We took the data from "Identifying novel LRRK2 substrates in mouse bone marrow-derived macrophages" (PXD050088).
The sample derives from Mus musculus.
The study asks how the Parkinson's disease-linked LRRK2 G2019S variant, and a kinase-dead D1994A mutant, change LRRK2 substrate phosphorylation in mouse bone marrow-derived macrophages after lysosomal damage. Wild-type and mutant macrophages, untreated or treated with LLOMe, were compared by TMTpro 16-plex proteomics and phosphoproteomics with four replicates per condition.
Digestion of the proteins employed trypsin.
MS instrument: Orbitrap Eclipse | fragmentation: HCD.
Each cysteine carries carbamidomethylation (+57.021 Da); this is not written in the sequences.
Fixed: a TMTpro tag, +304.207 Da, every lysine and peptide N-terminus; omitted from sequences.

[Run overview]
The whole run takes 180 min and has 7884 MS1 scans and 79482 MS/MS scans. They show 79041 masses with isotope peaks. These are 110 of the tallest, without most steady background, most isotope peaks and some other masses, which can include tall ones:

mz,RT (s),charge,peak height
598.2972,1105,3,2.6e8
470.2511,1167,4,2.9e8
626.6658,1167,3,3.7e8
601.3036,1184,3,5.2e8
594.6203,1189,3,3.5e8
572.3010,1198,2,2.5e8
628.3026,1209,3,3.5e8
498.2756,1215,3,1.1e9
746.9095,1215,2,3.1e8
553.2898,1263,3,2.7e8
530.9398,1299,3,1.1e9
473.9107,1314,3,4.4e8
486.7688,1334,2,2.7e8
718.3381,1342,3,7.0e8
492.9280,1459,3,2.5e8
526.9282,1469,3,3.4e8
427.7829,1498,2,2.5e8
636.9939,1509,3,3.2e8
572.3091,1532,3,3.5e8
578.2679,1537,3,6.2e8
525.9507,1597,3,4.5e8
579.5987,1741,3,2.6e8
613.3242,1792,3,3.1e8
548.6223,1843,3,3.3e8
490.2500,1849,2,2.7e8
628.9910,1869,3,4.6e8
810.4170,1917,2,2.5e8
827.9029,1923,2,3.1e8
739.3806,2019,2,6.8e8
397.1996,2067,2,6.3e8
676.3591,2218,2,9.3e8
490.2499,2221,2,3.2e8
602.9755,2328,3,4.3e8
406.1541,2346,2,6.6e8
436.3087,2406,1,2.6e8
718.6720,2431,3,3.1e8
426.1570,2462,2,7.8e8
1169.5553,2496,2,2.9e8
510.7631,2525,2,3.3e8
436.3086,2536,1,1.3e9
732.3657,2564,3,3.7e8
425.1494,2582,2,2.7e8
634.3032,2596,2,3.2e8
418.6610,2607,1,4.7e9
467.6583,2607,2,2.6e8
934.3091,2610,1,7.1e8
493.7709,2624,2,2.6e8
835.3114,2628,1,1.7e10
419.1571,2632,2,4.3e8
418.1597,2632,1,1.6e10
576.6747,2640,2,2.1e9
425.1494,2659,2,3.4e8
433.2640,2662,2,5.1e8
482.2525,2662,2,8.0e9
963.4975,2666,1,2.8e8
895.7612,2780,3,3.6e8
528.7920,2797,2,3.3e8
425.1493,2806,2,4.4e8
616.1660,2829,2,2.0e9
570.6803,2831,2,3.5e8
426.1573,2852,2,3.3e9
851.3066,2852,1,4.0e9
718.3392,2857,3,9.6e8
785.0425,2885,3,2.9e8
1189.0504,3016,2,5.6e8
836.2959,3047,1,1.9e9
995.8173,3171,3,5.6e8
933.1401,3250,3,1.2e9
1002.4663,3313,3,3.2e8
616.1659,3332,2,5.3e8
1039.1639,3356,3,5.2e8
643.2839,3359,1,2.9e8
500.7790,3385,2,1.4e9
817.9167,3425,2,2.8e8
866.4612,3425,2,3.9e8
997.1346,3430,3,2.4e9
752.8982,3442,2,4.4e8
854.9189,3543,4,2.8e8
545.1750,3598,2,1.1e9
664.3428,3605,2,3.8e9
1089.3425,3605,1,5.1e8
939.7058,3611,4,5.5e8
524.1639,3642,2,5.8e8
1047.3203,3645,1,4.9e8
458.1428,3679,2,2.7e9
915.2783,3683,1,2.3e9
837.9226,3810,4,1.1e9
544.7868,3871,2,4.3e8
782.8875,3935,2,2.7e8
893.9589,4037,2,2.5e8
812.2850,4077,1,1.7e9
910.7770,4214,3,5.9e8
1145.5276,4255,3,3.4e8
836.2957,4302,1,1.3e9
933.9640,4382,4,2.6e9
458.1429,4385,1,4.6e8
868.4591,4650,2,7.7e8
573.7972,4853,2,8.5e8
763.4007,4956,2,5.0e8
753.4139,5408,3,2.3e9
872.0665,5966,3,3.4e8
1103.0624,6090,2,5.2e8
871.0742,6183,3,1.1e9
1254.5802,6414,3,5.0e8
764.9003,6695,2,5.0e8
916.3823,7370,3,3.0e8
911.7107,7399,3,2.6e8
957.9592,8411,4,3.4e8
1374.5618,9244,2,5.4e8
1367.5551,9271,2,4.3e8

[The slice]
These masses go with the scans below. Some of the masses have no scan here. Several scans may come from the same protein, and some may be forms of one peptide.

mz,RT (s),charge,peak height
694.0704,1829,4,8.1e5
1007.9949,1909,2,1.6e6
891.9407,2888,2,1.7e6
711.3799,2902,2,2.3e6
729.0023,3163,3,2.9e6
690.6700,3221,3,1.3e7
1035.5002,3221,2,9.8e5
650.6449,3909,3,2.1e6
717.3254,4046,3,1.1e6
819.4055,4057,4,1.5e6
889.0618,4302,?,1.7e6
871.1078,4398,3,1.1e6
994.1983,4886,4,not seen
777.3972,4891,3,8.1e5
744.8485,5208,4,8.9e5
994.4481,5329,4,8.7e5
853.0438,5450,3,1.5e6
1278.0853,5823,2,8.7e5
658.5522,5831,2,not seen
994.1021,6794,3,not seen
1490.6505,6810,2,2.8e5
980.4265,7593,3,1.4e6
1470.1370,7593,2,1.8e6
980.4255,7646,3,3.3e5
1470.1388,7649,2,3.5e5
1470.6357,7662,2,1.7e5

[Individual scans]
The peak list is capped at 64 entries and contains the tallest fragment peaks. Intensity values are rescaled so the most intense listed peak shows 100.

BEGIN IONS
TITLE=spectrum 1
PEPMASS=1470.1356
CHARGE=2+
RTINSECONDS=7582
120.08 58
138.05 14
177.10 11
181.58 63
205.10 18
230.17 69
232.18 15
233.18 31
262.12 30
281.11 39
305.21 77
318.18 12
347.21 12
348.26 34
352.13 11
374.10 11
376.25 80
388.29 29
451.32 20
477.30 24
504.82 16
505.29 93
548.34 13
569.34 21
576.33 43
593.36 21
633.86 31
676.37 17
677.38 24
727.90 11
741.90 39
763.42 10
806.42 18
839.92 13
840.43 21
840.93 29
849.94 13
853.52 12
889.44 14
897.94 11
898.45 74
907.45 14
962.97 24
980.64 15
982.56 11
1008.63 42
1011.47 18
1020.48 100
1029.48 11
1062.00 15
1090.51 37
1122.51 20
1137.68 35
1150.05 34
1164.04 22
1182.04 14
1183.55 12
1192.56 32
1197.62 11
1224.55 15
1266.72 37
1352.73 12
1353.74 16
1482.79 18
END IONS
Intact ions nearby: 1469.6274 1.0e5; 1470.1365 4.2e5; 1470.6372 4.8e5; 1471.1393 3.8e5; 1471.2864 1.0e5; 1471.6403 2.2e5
Fragment ions: immonium F at 120.08 | internal GF-CO at 177.10 | internal GF at 205.10 | internal GFG at 262.12 | y2 at 281.11 | intact tag at 305.21 | internal FGL at 318.18 | a1 at 348.26 | internal M[Oxidation]GF at 352.13 | b1 at 376.25 | a2 at 477.30 | b2 at 505.29 | a3 at 548.34 | b3 at 576.33 | b10-H3PO4²⁺ at 840.93 | b11-H3PO4²⁺ at 898.45 | b12-H3PO4²⁺ at 962.97 | a4 at 980.64 | b4 at 1008.63 | b13-H3PO4²⁺ at 1020.48 | b15-H3PO4²⁺ at 1122.51 | b5 at 1137.68 | b17-H3PO4²⁺ at 1224.55 | b6 at 1266.72 | b7 at 1353.74 | b8 at 1482.79
Candidate: AEAKEESEES[Phospho]DEDM[Oxidation]GFGLFD - confident
Protein: Large ribosomal subunit protein uL10 (Rplp0, P14869)

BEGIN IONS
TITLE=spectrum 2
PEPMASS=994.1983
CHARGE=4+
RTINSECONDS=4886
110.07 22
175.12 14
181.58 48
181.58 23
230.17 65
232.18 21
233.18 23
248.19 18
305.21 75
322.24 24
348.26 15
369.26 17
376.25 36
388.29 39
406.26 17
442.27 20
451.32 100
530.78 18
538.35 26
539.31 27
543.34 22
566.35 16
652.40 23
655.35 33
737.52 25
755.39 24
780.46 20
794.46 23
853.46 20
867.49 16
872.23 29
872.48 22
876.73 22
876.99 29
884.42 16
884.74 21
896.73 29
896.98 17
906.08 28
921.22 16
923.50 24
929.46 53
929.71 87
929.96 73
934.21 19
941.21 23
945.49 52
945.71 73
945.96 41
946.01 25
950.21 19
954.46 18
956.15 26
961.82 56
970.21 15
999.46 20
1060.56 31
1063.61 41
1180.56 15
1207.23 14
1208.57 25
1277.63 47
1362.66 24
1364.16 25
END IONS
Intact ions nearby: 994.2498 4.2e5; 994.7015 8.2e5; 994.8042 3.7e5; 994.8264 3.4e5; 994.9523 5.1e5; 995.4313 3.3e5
Fragment ions: intact tag at 305.21 | a1 at 348.26 | b1 at 376.25 | y1 at 451.32 | b2 at 539.31 | b3 at 652.40 | b4 at 780.46 | y5 at 853.46 | b5 at 867.49 | b7-H3PO4 at 1063.61
Candidate: AYLQSIT[Phospho]PQGYS[Phospho]DSEERESM[Oxidation]PRDGESEK - doubtful; or AYLQSIT[Phospho]PQGYSDS[Phospho]EERESM[Oxidation]PRDGESEK - doubtful; or AYLQSIT[Phospho]PQGYSDSEERES[Phospho]M[Oxidation]PRDGESEK - doubtful; or AYLQSIT[Phospho]PQGY[Phospho]SDSEERESM[Oxidation]PRDGESEK - doubtful
Protein: Zinc finger E-box-binding homeobox 2 (Zeb2, Q9R0G7), if the peptide is right

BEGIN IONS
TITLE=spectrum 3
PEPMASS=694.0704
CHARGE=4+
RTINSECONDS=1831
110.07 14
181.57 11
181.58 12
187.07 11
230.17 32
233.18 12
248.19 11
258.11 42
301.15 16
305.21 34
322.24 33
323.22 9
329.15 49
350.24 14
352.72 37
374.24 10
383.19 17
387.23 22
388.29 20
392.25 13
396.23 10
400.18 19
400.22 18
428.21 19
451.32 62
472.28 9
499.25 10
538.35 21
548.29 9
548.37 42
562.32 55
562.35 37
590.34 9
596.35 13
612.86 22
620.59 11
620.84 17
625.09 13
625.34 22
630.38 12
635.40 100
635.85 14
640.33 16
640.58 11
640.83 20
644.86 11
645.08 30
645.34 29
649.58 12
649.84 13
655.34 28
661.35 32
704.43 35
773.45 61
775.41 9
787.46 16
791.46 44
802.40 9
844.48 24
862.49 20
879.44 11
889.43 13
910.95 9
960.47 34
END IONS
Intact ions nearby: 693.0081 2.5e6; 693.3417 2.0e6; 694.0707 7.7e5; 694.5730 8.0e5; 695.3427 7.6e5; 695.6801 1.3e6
Fragment ions: -
Candidate: no confident match

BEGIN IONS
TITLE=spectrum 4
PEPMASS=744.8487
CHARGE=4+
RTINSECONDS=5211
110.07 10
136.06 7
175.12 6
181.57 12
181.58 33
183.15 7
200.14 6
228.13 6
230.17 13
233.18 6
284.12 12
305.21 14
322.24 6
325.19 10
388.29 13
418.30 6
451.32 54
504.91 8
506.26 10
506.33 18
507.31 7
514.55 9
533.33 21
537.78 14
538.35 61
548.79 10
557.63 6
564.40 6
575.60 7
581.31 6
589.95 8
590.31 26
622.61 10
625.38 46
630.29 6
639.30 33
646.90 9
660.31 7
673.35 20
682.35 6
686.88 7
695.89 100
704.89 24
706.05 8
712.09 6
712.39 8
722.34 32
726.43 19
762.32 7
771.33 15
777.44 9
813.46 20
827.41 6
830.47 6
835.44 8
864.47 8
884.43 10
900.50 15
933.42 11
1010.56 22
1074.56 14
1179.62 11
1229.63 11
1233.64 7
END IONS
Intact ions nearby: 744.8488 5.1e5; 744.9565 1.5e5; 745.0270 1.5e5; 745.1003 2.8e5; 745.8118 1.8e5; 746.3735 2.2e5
Fragment ions: immonium H at 110.07 | intact tag at 305.21 | internal PLN at 325.19 | b1 at 418.30 | y1 at 451.32 | b2 at 533.33 | y2 at 538.35 | b7-H3PO4²⁺ at 548.79 | y3 at 625.38 | b8-H3PO4²⁺ at 639.30 | y4 at 726.43 | b10-H3PO4²⁺ at 771.33 | y5 at 813.46 | y6 at 900.50 | b13-H3PO4²⁺ at 933.42
Candidate: LDHS[Phospho]RSNT[Phospho]PS[Phospho]PLNLSSTSSK - tentative; or LDHSRS[Phospho]NT[Phospho]PS[Phospho]PLNLSSTSSK - doubtful
Protein: Zinc finger E-box-binding homeobox 2 (Zeb2, Q9R0G7)

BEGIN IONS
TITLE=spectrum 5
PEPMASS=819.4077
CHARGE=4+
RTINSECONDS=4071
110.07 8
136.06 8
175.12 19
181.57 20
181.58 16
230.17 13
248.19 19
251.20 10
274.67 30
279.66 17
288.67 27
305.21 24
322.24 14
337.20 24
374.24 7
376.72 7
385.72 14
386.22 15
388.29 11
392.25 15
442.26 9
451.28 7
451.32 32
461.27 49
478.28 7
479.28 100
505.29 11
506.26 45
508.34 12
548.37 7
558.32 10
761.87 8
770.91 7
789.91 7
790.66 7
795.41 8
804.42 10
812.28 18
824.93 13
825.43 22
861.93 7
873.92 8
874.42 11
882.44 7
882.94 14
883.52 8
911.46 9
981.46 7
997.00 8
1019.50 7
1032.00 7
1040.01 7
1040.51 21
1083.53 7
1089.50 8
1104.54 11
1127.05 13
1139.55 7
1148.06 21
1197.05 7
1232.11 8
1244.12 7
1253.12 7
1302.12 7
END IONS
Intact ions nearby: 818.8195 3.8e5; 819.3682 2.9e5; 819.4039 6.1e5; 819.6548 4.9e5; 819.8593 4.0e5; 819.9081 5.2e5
Fragment ions: y1 at 175.12 | intact tag at 305.21 | b1 at 392.25 | a2 at 451.28 | b2-H2O at 461.27 | b2 at 479.28 | b3-H2O at 558.32 | y16-H3PO4²⁺ at 824.93 | y16-H3PO4²⁺+i at 825.43 | y16²⁺ at 873.92 | y16²⁺+i at 874.42 | y17-H3PO4²⁺ at 882.44 | y17-H3PO4²⁺+i at 882.94 | b6 at 883.52 | y20-H3PO4²⁺ at 1040.01
Candidate: SSPPPLSGASEVDAGELGSERTPPS[Phospho]PGRR - tentative; or SSPPPLSGASEVDAGELGS[Phospho]ERTPPSPGRR - doubtful; or SSPPPLSGASEVDAGELGSERT[Phospho]PPSPGRR - doubtful
Protein: Protein C-mannosyl-transferase DPY19L1 (Dpy19l1, A6X919)

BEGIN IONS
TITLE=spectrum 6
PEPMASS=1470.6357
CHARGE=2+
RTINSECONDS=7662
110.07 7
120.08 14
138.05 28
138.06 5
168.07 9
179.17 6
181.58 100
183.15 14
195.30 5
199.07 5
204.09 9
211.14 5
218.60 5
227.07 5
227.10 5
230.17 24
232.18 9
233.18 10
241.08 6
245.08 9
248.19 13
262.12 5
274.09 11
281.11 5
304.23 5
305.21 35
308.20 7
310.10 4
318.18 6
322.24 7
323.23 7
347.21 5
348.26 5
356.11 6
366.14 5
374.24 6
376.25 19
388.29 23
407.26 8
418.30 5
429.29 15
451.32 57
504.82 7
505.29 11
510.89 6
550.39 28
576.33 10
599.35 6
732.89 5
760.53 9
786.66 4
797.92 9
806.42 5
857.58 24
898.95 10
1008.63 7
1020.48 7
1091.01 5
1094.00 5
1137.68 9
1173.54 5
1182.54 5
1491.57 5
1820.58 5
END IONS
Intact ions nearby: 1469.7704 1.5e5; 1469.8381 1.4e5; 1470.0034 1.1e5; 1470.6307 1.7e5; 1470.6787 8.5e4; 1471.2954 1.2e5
Fragment ions: immonium F at 120.08 | y2 at 281.11 | intact tag at 305.21 | a1 at 348.26 | b1 at 376.25 | b2 at 505.29 | b3 at 576.33 | b4 at 1008.63 | b13-H3PO4²⁺ at 1020.48 | b14-H3PO4²⁺ at 1094.00 | b5 at 1137.68
Candidate: AEAKEESEES[Phospho]DEDM[Oxidation]GFGLFD via the M+1 peak - tentative; or AEAKEES[Phospho]EESDEDM[Oxidation]GFGLFD via the M+1 peak - doubtful
Protein: Large ribosomal subunit protein uL10 (Rplp0, P14869)

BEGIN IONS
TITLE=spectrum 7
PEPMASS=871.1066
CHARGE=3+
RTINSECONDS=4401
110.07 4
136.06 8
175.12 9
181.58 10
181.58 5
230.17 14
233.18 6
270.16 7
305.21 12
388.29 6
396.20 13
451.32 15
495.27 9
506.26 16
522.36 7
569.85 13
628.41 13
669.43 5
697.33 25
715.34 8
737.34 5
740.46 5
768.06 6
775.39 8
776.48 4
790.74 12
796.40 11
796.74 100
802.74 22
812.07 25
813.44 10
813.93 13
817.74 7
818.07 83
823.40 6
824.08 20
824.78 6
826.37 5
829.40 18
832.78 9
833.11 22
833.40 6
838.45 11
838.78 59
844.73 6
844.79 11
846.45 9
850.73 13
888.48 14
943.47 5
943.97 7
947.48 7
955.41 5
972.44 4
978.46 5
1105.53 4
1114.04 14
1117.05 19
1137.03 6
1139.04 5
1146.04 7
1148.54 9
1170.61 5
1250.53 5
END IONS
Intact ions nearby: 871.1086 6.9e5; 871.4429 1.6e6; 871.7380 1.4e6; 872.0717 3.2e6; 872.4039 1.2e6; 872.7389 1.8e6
Fragment ions: y1 at 175.12 | intact tag at 305.21 | y5 at 628.41 | y14-H3PO4²⁺ at 813.44 | y14-H3PO4²⁺+i at 813.93 | b13-H3PO4²⁺ at 829.40 | prec-H3PO4³⁺ at 838.45 | b6 at 888.48 | b15-H3PO4²⁺ at 943.47 | b15-H3PO4²⁺+i at 943.97 | y19-NH3²⁺ at 1117.05
Candidate: GSRPADERQSAS[Phospho]ELDLVLQR - tentative; or GSRPADERQS[Phospho]ASELDLVLQR - doubtful
Protein: Vesicle transport protein USE1 (Use1, Q9CQ56), if the peptide is right

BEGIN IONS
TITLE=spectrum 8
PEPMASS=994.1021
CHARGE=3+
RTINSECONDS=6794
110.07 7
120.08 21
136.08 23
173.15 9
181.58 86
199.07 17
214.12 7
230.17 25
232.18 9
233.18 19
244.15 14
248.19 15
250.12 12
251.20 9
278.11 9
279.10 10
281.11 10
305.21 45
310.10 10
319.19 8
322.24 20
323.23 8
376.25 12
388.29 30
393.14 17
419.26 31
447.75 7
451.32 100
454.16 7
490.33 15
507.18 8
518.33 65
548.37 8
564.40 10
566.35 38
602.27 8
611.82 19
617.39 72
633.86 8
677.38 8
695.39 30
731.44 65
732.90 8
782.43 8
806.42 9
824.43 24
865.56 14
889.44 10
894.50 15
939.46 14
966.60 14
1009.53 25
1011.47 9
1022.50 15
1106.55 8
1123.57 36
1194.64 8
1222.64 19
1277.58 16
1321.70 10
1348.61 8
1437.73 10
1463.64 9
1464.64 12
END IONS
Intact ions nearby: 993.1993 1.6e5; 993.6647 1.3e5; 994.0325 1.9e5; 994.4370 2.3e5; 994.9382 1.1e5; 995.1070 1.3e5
Fragment ions: immonium Y at 136.08 | internal VN at 214.12 | internal NY-CO at 250.12 | internal NY at 278.11 | internal YD at 279.10 | intact tag at 305.21 | internal NYD at 393.14 | b1 at 419.26 | y1 at 451.32 | a2 at 490.33 | internal NYDN at 507.18 | b2 at 518.33 | y2 at 566.35 | b3 at 617.39 | y3-H2O at 677.38 | y3 at 695.39 | b4 at 731.44 | y4-H2O at 806.42 | y4 at 824.43 | b5 at 894.50 | y5 at 939.46 | b6 at 1009.53 | y6-H3PO4 at 1022.50 | b7-NH3 at 1106.55 | b7 at 1123.57 | a8 at 1194.64 | b8 at 1222.64 | b9 at 1321.70
Candidate: NVVNYDNVVDAGS[Phospho]ET[Phospho]DEEDK - confident
Protein: Zinc finger E-box-binding homeobox 2 (Zeb2, Q9R0G7)

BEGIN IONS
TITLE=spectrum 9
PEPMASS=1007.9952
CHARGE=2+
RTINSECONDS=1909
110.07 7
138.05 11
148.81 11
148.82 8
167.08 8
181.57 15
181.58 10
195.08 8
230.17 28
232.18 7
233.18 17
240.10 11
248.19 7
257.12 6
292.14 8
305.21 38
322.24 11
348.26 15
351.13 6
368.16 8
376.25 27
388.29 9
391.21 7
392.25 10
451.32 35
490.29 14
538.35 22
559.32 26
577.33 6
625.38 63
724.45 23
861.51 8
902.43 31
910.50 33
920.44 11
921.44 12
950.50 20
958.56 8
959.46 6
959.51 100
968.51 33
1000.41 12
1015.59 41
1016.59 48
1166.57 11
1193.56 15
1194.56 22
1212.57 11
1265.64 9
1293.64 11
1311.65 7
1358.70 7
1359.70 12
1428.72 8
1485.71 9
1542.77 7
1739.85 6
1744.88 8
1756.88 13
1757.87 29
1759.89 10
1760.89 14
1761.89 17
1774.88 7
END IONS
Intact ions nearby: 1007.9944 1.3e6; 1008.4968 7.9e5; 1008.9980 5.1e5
Fragment ions: immonium H at 110.07 | internal GPH at 292.14 | intact tag at 305.21 | a1 at 348.26 | b1 at 376.25 | internal GPHV at 391.21 | y1 at 451.32 | b2 at 490.29 | y2 at 538.35 | b3-H3PO4 at 559.32 | y3 at 625.38 | y4 at 724.45 | y5 at 861.51 | b8-H3PO4 at 902.43 | y6 at 958.56 | b9-H3PO4 at 959.46 | b8 at 1000.41 | y7 at 1015.59 | y7+i at 1016.59 | b11-H3PO4 at 1193.56 | b11-H3PO4+i at 1194.56 | y12 at 1358.70
Candidate: ANS[Phospho]GGGGDGPHVSSK - confident
Protein: RNA-binding protein 33 (Rbm33, Q9CXK9)

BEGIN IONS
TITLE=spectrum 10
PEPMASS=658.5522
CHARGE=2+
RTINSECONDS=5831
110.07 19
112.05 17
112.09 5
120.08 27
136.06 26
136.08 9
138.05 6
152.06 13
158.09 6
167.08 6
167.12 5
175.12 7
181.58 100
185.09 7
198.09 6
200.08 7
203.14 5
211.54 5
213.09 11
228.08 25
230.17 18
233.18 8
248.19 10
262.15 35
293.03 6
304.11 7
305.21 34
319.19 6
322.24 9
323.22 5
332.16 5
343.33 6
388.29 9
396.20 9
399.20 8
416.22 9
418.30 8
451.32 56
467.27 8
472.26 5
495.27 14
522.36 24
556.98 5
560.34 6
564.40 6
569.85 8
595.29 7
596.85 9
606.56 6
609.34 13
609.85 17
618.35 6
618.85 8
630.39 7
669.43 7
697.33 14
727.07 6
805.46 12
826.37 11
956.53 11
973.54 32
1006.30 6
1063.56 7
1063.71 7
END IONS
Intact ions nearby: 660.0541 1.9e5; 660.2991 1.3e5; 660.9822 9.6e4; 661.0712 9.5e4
Fragment ions: -
Candidate: unknown

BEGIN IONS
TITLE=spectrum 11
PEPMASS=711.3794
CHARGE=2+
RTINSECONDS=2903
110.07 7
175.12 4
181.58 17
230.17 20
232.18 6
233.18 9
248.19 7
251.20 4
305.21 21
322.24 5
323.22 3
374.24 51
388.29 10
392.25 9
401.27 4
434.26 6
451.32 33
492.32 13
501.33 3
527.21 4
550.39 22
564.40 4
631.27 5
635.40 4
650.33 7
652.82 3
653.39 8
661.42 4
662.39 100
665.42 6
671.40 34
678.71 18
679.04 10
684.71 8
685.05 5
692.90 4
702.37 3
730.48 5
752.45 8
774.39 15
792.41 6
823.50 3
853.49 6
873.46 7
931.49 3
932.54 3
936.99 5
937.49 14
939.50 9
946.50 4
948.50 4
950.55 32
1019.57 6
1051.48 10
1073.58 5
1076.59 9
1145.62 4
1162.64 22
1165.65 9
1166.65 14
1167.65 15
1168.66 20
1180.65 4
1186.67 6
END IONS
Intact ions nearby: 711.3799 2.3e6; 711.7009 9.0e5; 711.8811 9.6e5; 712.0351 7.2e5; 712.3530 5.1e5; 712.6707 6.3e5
Fragment ions: intact tag at 305.21 | y1 at 451.32 | y2 at 550.39 | prec-H3PO4²⁺ at 662.39 | y3 at 665.42 | prec-H2O²⁺ at 702.37 | y4 at 752.45 | b5-H3PO4 at 774.39 | y5 at 853.49 | b6-H3PO4 at 873.46 | y6-H2O at 932.54 | y6 at 950.55
Candidate: S[Phospho]PTSDVK - confident
Protein: Syntaxin-binding protein 5 (Stxbp5, D3Z2Q2)

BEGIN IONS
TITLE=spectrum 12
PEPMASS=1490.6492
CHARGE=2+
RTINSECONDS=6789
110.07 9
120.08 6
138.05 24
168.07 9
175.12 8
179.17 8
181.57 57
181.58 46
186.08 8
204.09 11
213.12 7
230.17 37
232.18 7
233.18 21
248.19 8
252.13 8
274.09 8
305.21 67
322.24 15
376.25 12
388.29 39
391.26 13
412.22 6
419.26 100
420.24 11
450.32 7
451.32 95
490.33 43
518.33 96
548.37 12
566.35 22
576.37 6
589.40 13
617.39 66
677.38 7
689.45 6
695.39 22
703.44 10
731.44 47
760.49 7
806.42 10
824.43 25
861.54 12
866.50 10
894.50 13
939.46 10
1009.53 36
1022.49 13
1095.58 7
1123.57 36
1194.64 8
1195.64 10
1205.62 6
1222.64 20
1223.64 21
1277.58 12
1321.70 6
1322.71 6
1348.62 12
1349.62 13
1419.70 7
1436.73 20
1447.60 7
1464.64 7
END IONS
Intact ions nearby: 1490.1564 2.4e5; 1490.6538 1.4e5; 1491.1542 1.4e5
Same neutral mass as scan 8, at another charge and at about the same time. Shared peaks include scan 8's b7, b8, b9, y1, y2, y3, y4 and y5.
Fragment ions: intact tag at 305.21 | a1 at 391.26 | b1 at 419.26 | y1 at 451.32 | a2 at 490.33 | b2 at 518.33 | y2 at 566.35 | a3 at 589.40 | b3 at 617.39 | y3-H2O at 677.38 | y3 at 695.39 | a4 at 703.44 | b4 at 731.44 | y4-H2O at 806.42 | y4 at 824.43 | a5 at 866.50 | b5 at 894.50 | y5 at 939.46 | b6 at 1009.53 | y6-H3PO4 at 1022.49 | a7 at 1095.58 | b7 at 1123.57 | a8 at 1194.64 | a8+i at 1195.64 | b8-NH3 at 1205.62 | b8 at 1222.64 | b8+i at 1223.64 | b9 at 1321.70 | b9+i at 1322.71 | b10-NH3 at 1419.70 | b10 at 1436.73
Candidate: NVVNYDNVVDAGS[Phospho]ET[Phospho]DEEDK - confident
Protein: Zinc finger E-box-binding homeobox 2 (Zeb2, Q9R0G7)

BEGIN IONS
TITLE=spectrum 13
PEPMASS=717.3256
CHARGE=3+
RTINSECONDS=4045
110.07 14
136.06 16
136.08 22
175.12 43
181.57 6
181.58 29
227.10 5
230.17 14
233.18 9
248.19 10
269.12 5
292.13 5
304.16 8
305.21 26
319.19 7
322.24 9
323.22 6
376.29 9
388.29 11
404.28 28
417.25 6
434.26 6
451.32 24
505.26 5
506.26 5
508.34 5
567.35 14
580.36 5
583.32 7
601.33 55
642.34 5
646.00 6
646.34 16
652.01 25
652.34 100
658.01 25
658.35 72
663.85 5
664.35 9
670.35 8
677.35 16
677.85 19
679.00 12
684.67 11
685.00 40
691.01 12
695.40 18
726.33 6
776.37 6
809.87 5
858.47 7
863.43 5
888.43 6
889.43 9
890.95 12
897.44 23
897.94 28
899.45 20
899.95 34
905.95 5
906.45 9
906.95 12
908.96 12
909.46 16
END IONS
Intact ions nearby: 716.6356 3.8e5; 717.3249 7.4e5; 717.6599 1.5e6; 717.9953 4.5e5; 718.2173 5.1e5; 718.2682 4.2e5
Fragment ions: immonium Y at 136.08 | y1 at 175.12 | y2 at 304.16 | intact tag at 305.21 | a1 at 376.29 | b1 at 404.28 | y3 at 417.25 | b2 at 567.35 | y5-H2O at 583.32 | y5 at 601.33 | y6-H3PO4 at 670.35 | prec-H3PO4³⁺ at 684.67 | b3 at 695.40 | b9-H3PO4²⁺ at 726.33 | b4 at 858.47
Candidate: VYQYSNS[Phospho]RS[Phospho]PSLER - tentative; or VYQYS[Phospho]NSRS[Phospho]PSLER - tentative
Protein: Zinc finger E-box-binding homeobox 2 (Zeb2, Q9R0G7)

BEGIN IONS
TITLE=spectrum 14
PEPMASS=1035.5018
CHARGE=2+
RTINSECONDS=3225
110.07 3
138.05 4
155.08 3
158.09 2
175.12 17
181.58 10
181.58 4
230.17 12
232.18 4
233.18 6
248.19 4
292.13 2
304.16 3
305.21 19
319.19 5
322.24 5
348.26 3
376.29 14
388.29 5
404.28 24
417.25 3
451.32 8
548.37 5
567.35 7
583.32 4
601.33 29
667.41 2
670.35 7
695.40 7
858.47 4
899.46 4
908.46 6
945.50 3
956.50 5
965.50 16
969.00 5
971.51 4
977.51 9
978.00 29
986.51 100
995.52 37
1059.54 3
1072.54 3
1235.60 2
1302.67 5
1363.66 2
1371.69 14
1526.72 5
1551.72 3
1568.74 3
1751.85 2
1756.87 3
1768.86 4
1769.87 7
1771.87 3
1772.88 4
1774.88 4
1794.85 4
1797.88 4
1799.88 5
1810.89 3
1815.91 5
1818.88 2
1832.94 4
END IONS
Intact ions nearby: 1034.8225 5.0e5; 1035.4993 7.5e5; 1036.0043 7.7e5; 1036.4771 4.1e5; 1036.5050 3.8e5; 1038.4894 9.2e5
Fragment ions: y1-NH3 at 158.09 | y1 at 175.12 | internal YQ at 292.13 | y2 at 304.16 | intact tag at 305.21 | a1 at 376.29 | b1 at 404.28 | y3 at 417.25 | b2 at 567.35 | y5-H2O at 583.32 | y5 at 601.33 | a3 at 667.41 | y6-H3PO4 at 670.35 | b3 at 695.40 | b4 at 858.47 | b13-H3PO4²⁺ at 899.46 | b5 at 945.50 | prec-H3PO4²⁺ at 986.51 | b6 at 1059.54 | b8 at 1302.67 | b9-H3PO4 at 1371.69 | y13-H3PO4 at 1568.74
Candidate: VYQYSNSRS[Phospho]PSLER - confident
Protein: Zinc finger E-box-binding homeobox 2 (Zeb2, Q9R0G7)

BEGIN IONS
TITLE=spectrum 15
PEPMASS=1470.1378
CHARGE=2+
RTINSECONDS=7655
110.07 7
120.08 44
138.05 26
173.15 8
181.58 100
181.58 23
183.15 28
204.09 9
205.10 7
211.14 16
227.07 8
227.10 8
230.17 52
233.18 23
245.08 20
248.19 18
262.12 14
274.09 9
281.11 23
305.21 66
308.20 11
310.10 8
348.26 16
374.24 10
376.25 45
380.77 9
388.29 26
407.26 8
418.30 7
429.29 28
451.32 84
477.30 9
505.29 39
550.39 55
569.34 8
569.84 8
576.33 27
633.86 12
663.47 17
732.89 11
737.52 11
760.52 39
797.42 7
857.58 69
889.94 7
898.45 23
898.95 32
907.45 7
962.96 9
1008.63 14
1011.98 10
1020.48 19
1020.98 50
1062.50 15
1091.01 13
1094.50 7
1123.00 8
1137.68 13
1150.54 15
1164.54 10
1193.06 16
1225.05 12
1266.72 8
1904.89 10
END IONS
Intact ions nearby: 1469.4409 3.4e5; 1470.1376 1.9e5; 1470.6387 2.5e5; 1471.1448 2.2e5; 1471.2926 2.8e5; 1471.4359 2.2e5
Same precursor as scan 1. A modification may sit on another residue here, which would move the fragments between the two sites. Shared peaks include that scan's b1, b2, b3, b4, b5, b6 and y2.
Fragment ions: immonium F at 120.08 | internal GFG at 262.12 | y2 at 281.11 | intact tag at 305.21 | a1 at 348.26 | b1 at 376.25 | a2 at 477.30 | b2 at 505.29 | b3 at 576.33 | b11-H3PO4²⁺ at 898.45 | b11-H3PO4²⁺+i at 898.95 | b12-H3PO4²⁺ at 962.96 | b4 at 1008.63 | b13-H3PO4²⁺ at 1020.48 | b5 at 1137.68 | b6 at 1266.72
Candidate: AEAKEES[Phospho]EESDEDM[Oxidation]GFGLFD - confident
Protein: Large ribosomal subunit protein uL10 (Rplp0, P14869)

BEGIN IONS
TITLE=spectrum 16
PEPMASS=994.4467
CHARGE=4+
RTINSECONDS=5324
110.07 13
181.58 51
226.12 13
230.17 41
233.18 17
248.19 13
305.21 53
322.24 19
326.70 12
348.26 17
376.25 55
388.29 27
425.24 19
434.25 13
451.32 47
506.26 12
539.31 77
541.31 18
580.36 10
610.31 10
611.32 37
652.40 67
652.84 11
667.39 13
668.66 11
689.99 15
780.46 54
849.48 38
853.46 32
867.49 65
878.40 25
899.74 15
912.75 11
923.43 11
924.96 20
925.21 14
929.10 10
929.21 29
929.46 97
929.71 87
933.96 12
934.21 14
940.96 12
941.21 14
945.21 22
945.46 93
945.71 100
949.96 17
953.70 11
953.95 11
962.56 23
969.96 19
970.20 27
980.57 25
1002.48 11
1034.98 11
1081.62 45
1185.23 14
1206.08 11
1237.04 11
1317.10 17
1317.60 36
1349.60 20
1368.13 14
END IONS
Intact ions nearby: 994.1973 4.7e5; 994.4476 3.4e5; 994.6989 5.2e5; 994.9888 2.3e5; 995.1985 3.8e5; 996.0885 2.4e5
Fragment ions: intact tag at 305.21 | a1 at 348.26 | b1 at 376.25 | y1 at 451.32 | b2 at 539.31 | y2 at 580.36 | y8²⁺ at 611.32 | b3 at 652.40 | y3 at 667.39 | b4 at 780.46 | b5-H2O at 849.48 | y5 at 853.46 | b5 at 867.49 | b6-H2O at 962.56 | b6 at 980.57 | b7 at 1081.62
Candidate: AYLQSITPQGYS[Phospho]DS[Phospho]EERESM[Oxidation]PRDGESEK via the M+1 peak - doubtful; or AYLQSITPQGYS[Phospho]DSEERES[Phospho]M[Oxidation]PRDGESEK via the M+1 peak - doubtful; or AYLQSITPQGYSDS[Phospho]EERES[Phospho]M[Oxidation]PRDGESEK via the M+1 peak - doubtful; or AYLQSITPQGY[Phospho]S[Phospho]DSEERESM[Oxidation]PRDGESEK via the M+1 peak - doubtful
Protein: Zinc finger E-box-binding homeobox 2 (Zeb2, Q9R0G7), if the peptide is right

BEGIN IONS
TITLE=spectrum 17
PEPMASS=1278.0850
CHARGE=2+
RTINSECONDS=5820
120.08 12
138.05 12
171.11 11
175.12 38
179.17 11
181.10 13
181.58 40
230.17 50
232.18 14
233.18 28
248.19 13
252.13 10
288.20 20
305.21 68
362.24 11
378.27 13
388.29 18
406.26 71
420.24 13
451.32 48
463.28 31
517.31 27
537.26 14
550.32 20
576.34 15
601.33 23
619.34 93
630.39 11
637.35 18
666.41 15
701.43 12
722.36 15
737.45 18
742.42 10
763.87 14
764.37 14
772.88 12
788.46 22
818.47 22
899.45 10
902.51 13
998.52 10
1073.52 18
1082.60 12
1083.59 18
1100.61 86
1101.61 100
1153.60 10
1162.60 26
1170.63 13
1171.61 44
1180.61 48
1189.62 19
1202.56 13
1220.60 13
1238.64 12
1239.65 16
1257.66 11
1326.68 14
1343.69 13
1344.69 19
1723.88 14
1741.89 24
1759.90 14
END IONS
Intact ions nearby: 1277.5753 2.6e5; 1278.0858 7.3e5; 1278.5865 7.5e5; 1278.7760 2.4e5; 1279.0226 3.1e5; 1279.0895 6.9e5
Fragment ions: y1 at 175.12 | y2 at 288.20 | intact tag at 305.21 | a1 at 378.27 | b1 at 406.26 | b2 at 463.28 | y4 at 517.31 | b3 at 550.32 | b4-H2O at 619.34 | y5 at 630.39 | b4 at 637.35 | y6 at 701.43 | y7 at 788.46 | y8 at 902.51 | y10-H2O at 1082.60 | y10 at 1100.61 | y10+i at 1101.61 | y13-H3PO4 at 1343.69 | y13-H3PO4+i at 1344.69
Candidate: TGSSPNS[Phospho]VSSS[Phospho]PTNSAITQLR - tentative; or TGSS[Phospho]PNSVSSS[Phospho]PTNSAITQLR - doubtful; or TGSSPNS[Phospho]VS[Phospho]SSPTNSAITQLR - doubtful; or TGSSPNS[Phospho]VSS[Phospho]SPTNSAITQLR - doubtful
Protein: Zinc finger E-box-binding homeobox 2 (Zeb2, Q9R0G7)

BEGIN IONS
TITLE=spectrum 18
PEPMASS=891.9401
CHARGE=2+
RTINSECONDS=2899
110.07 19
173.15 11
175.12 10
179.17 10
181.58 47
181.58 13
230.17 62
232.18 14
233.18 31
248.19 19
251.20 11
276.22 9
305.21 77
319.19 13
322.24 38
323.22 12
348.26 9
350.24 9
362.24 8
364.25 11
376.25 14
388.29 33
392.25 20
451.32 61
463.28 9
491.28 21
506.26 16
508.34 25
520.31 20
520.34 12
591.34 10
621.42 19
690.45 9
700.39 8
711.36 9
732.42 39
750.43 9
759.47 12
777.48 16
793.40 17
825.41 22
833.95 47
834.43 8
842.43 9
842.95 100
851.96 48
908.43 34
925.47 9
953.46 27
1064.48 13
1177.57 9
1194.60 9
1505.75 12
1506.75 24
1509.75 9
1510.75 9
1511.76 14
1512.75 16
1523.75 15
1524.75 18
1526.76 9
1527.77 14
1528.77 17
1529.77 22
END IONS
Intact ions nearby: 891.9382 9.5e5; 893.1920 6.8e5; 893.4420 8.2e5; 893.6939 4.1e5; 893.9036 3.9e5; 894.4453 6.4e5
Fragment ions: intact tag at 305.21 | a1 at 364.25 | b1 at 392.25 | y1 at 451.32 | y2 at 508.34 | b2 at 520.31 | b3 at 591.34 | y3 at 621.42 | y4-H3PO4 at 690.45 | y5-H3PO4 at 777.48 | b5 at 793.40 | prec-H3PO4²⁺ at 842.95 | b6 at 908.43 | b8-H3PO4 at 1064.48 | b9-H3PO4 at 1177.57
Candidate: SQASDDSS[Phospho]LGK - fairly confident; or SQASDDS[Phospho]SLGK - doubtful
Protein: GATOR1 complex protein DEPDC5 (Depdc5, P61460)

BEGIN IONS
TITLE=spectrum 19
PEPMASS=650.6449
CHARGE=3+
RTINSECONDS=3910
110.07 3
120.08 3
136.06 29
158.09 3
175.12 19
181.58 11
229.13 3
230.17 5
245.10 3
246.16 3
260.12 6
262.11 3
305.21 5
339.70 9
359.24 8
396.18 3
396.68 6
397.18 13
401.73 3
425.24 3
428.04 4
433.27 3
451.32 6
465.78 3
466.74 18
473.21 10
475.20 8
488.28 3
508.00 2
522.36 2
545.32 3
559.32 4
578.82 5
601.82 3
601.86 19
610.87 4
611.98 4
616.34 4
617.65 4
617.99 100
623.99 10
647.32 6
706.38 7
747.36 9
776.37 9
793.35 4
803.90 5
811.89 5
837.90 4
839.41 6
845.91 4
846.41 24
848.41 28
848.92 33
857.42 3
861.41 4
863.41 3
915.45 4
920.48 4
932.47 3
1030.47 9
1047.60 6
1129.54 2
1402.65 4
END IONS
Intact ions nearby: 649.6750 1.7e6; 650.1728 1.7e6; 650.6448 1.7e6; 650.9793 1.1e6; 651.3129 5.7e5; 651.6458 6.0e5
Fragment ions: immonium F at 120.08 | y1-NH3 at 158.09 | y1 at 175.12 | y2-NH3 at 229.13 | y2 at 246.16 | intact tag at 305.21 | y3 at 359.24 | b2 at 433.27 | y7²⁺ at 466.74 | y4 at 488.28 | b4-H3PO4 at 559.32 | y5 at 616.34 | prec-H3PO4³⁺ at 617.99 | y10²⁺ at 647.32 | b5-H3PO4 at 706.38 | b11-H3PO4²⁺ at 747.36 | y6 at 776.37 | b12-H3PO4²⁺ at 803.90 | y7-NH3 at 915.45 | b7-H3PO4 at 920.48 | y7 at 932.47 | y8-NH3 at 1030.47 | y9-NH3 at 1129.54
Candidate: GAGS[Phospho]FVDRCQELAR - confident
Protein: SH3KBP1-binding protein 1 (Shkbp1, Q6P7W2)

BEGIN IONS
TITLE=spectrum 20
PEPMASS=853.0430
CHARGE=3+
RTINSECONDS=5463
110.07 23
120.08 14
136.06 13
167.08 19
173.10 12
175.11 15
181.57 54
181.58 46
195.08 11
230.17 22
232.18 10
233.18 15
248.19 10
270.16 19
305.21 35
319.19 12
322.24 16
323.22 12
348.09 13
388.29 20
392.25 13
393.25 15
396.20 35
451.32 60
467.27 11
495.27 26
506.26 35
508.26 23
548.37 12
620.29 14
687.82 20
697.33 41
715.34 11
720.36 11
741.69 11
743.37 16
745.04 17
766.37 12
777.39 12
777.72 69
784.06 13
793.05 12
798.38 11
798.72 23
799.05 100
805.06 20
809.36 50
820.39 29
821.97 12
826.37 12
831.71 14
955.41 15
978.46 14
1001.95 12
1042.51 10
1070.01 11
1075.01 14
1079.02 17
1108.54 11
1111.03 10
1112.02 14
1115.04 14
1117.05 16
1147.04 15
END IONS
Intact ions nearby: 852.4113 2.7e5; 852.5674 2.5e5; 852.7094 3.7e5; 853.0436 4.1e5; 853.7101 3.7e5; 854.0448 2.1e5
Fragment ions: -
Candidate: no peptide assigned

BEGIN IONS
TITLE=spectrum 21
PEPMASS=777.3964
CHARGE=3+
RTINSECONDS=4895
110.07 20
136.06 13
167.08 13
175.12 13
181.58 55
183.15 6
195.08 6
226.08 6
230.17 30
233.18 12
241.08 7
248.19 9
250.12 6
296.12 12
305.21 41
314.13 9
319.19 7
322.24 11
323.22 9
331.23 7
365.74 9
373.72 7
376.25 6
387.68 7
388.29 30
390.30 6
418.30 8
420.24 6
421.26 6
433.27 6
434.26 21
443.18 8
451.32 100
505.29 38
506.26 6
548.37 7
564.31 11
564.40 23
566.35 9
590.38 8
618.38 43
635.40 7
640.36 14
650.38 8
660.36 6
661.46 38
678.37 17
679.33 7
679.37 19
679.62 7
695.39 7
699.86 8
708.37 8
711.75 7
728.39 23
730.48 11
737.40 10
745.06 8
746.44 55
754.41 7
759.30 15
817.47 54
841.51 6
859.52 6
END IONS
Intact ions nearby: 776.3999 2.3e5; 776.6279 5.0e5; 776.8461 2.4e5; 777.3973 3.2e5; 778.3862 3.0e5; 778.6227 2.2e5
Fragment ions: internal PSE-H2O at 296.12 | intact tag at 305.21 | internal PSE at 314.13 | y3²⁺ at 331.23 | y4-H3PO4²⁺ at 365.74 | b1 at 434.26 | internal PSEE at 443.18 | y1 at 451.32 | b2 at 505.29 | y2 at 564.40 | a3 at 590.38 | b3 at 618.38 | y3 at 661.46 | y10-H3PO4²⁺ at 708.37 | y4-H3PO4 at 730.48 | b4 at 746.44 | b5 at 817.47 | y5-H3PO4 at 859.52
Candidate: EAIQAPSEENES[Phospho]PLK - confident
Protein: Zinc finger protein 592 (Znf592, Q8BHZ4)

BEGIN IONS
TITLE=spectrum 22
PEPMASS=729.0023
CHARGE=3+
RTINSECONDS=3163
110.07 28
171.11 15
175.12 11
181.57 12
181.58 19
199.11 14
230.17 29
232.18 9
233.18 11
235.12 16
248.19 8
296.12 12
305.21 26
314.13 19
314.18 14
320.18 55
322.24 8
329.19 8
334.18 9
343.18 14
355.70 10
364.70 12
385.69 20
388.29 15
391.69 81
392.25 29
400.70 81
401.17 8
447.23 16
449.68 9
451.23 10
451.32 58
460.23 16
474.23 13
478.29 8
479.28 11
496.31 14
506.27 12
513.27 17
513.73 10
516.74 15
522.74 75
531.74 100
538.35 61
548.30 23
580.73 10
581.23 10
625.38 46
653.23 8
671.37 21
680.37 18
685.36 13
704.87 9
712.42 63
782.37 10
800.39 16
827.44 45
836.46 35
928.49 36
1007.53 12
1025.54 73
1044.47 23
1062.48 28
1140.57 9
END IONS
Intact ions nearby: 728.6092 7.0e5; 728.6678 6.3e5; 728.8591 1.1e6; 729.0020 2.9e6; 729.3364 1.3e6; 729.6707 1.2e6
Fragment ions: immonium H at 110.07 | internal PT-CO at 171.11 | internal PT at 199.11 | internal DPT-H2O at 296.12 | intact tag at 305.21 | internal DPT at 314.13 | b4-H3PO4²⁺ at 343.18 | b1 at 392.25 | b5-H3PO4²⁺ at 400.70 | internal PTDS at 401.17 | b5²⁺ at 449.68 | y1 at 451.32 | b6-H3PO4²⁺ at 474.23 | b2 at 479.28 | y7²⁺ at 513.27 | b7-H3PO4²⁺ at 531.74 | y2 at 538.35 | b3-H3PO4 at 548.30 | b7²⁺ at 580.73 | b7²⁺+i at 581.23 | y3 at 625.38 | b4-H3PO4 at 685.36 | y4 at 712.42 | b5-H3PO4 at 800.39 | y5 at 827.44 | y6 at 928.49 | y7-H2O at 1007.53 | y7 at 1025.54 | b7-H3PO4 at 1062.48 | y8 at 1140.57
Candidate: SSS[Phospho]HDFDPTDSSSK - fairly confident
Protein: Rho guanine nucleotide exchange factor 12 (Arhgef12, Q8R4H2)

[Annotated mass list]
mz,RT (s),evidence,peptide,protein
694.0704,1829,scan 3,unknown,-
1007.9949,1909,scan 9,ANS[Phospho]GGGGDGPHVSSK,Rbm33
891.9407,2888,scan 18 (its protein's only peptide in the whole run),SQASDDSS[Phospho]LGK (site uncertain),Depdc5 (rests on one peptide)
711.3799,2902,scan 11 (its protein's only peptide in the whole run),S[Phospho]PTSDVK,Stxbp5 (rests on one peptide)
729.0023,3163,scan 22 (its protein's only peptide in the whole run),SSS[Phospho]HDFDPTDSSSK,Arhgef12 (rests on one peptide)
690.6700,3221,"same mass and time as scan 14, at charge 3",VYQYSNSRS[Phospho]PSLER,Zeb2
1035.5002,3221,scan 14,VYQYSNSRS[Phospho]PSLER,Zeb2
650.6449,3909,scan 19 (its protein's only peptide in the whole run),GAGS[Phospho]FVDRCQELAR,Shkbp1 (rests on one peptide)
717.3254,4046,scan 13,VYQYSNS[Phospho]RS[Phospho]PSLER (site uncertain),Zeb2
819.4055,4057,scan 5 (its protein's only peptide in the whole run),SSPPPLSGASEVDAGELGSERTPPS[Phospho]PGRR (site uncertain),Dpy19l1 (rests on one peptide)
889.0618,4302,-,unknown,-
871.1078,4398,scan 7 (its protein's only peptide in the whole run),GSRPADERQSAS[Phospho]ELDLVLQR (only a guess),"Use1, if the peptide is right (rests on one peptide)"
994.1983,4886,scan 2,AYLQSIT[Phospho]PQGYS[Phospho]DSEERESM[Oxidation]PRDGESEK (only a guess),"Zeb2, if the peptide is right"
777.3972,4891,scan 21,EAIQAPSEENES[Phospho]PLK,Znf592
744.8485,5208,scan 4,LDHS[Phospho]RSNT[Phospho]PS[Phospho]PLNLSSTSSK (site uncertain),Zeb2
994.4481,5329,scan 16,AYLQSITPQGYS[Phospho]DS[Phospho]EERESM[Oxidation]PRDGESEK via the M+1 peak (only a guess),"Zeb2, if the peptide is right"
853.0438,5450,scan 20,unknown,-
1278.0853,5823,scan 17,TGSSPNS[Phospho]VSSS[Phospho]PTNSAITQLR (site uncertain),Zeb2
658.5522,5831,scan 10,unknown,-
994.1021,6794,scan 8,NVVNYDNVVDAGS[Phospho]ET[Phospho]DEEDK,Zeb2
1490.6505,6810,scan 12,NVVNYDNVVDAGS[Phospho]ET[Phospho]DEEDK,Zeb2
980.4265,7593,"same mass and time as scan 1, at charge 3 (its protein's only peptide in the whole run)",AEAKEESEES[Phospho]DEDM[Oxidation]GFGLFD,Rplp0 (rests on one peptide)
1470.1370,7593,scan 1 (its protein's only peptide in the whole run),AEAKEESEES[Phospho]DEDM[Oxidation]GFGLFD,Rplp0 (rests on one peptide)
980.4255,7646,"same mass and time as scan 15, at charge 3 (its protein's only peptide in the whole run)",AEAKEES[Phospho]EESDEDM[Oxidation]GFGLFD,Rplp0 (rests on one peptide)
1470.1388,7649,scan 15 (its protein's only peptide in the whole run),AEAKEES[Phospho]EESDEDM[Oxidation]GFGLFD,Rplp0 (rests on one peptide)
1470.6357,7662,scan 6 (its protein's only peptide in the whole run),AEAKEESEES[Phospho]DEDM[Oxidation]GFGLFD via the M+1 peak (site uncertain),Rplp0 (rests on one peptide)

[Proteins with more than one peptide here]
- Scans 4, 8, 12, 13, 14 and 17: 4 peptides of Zinc finger E-box-binding homeobox 2 (Zeb2, Q9R0G7). These scans cover residues 24-43, 350-370, 697-710 and 775-794 of its 1215 residues. Scans 2 and 16 may belong here too.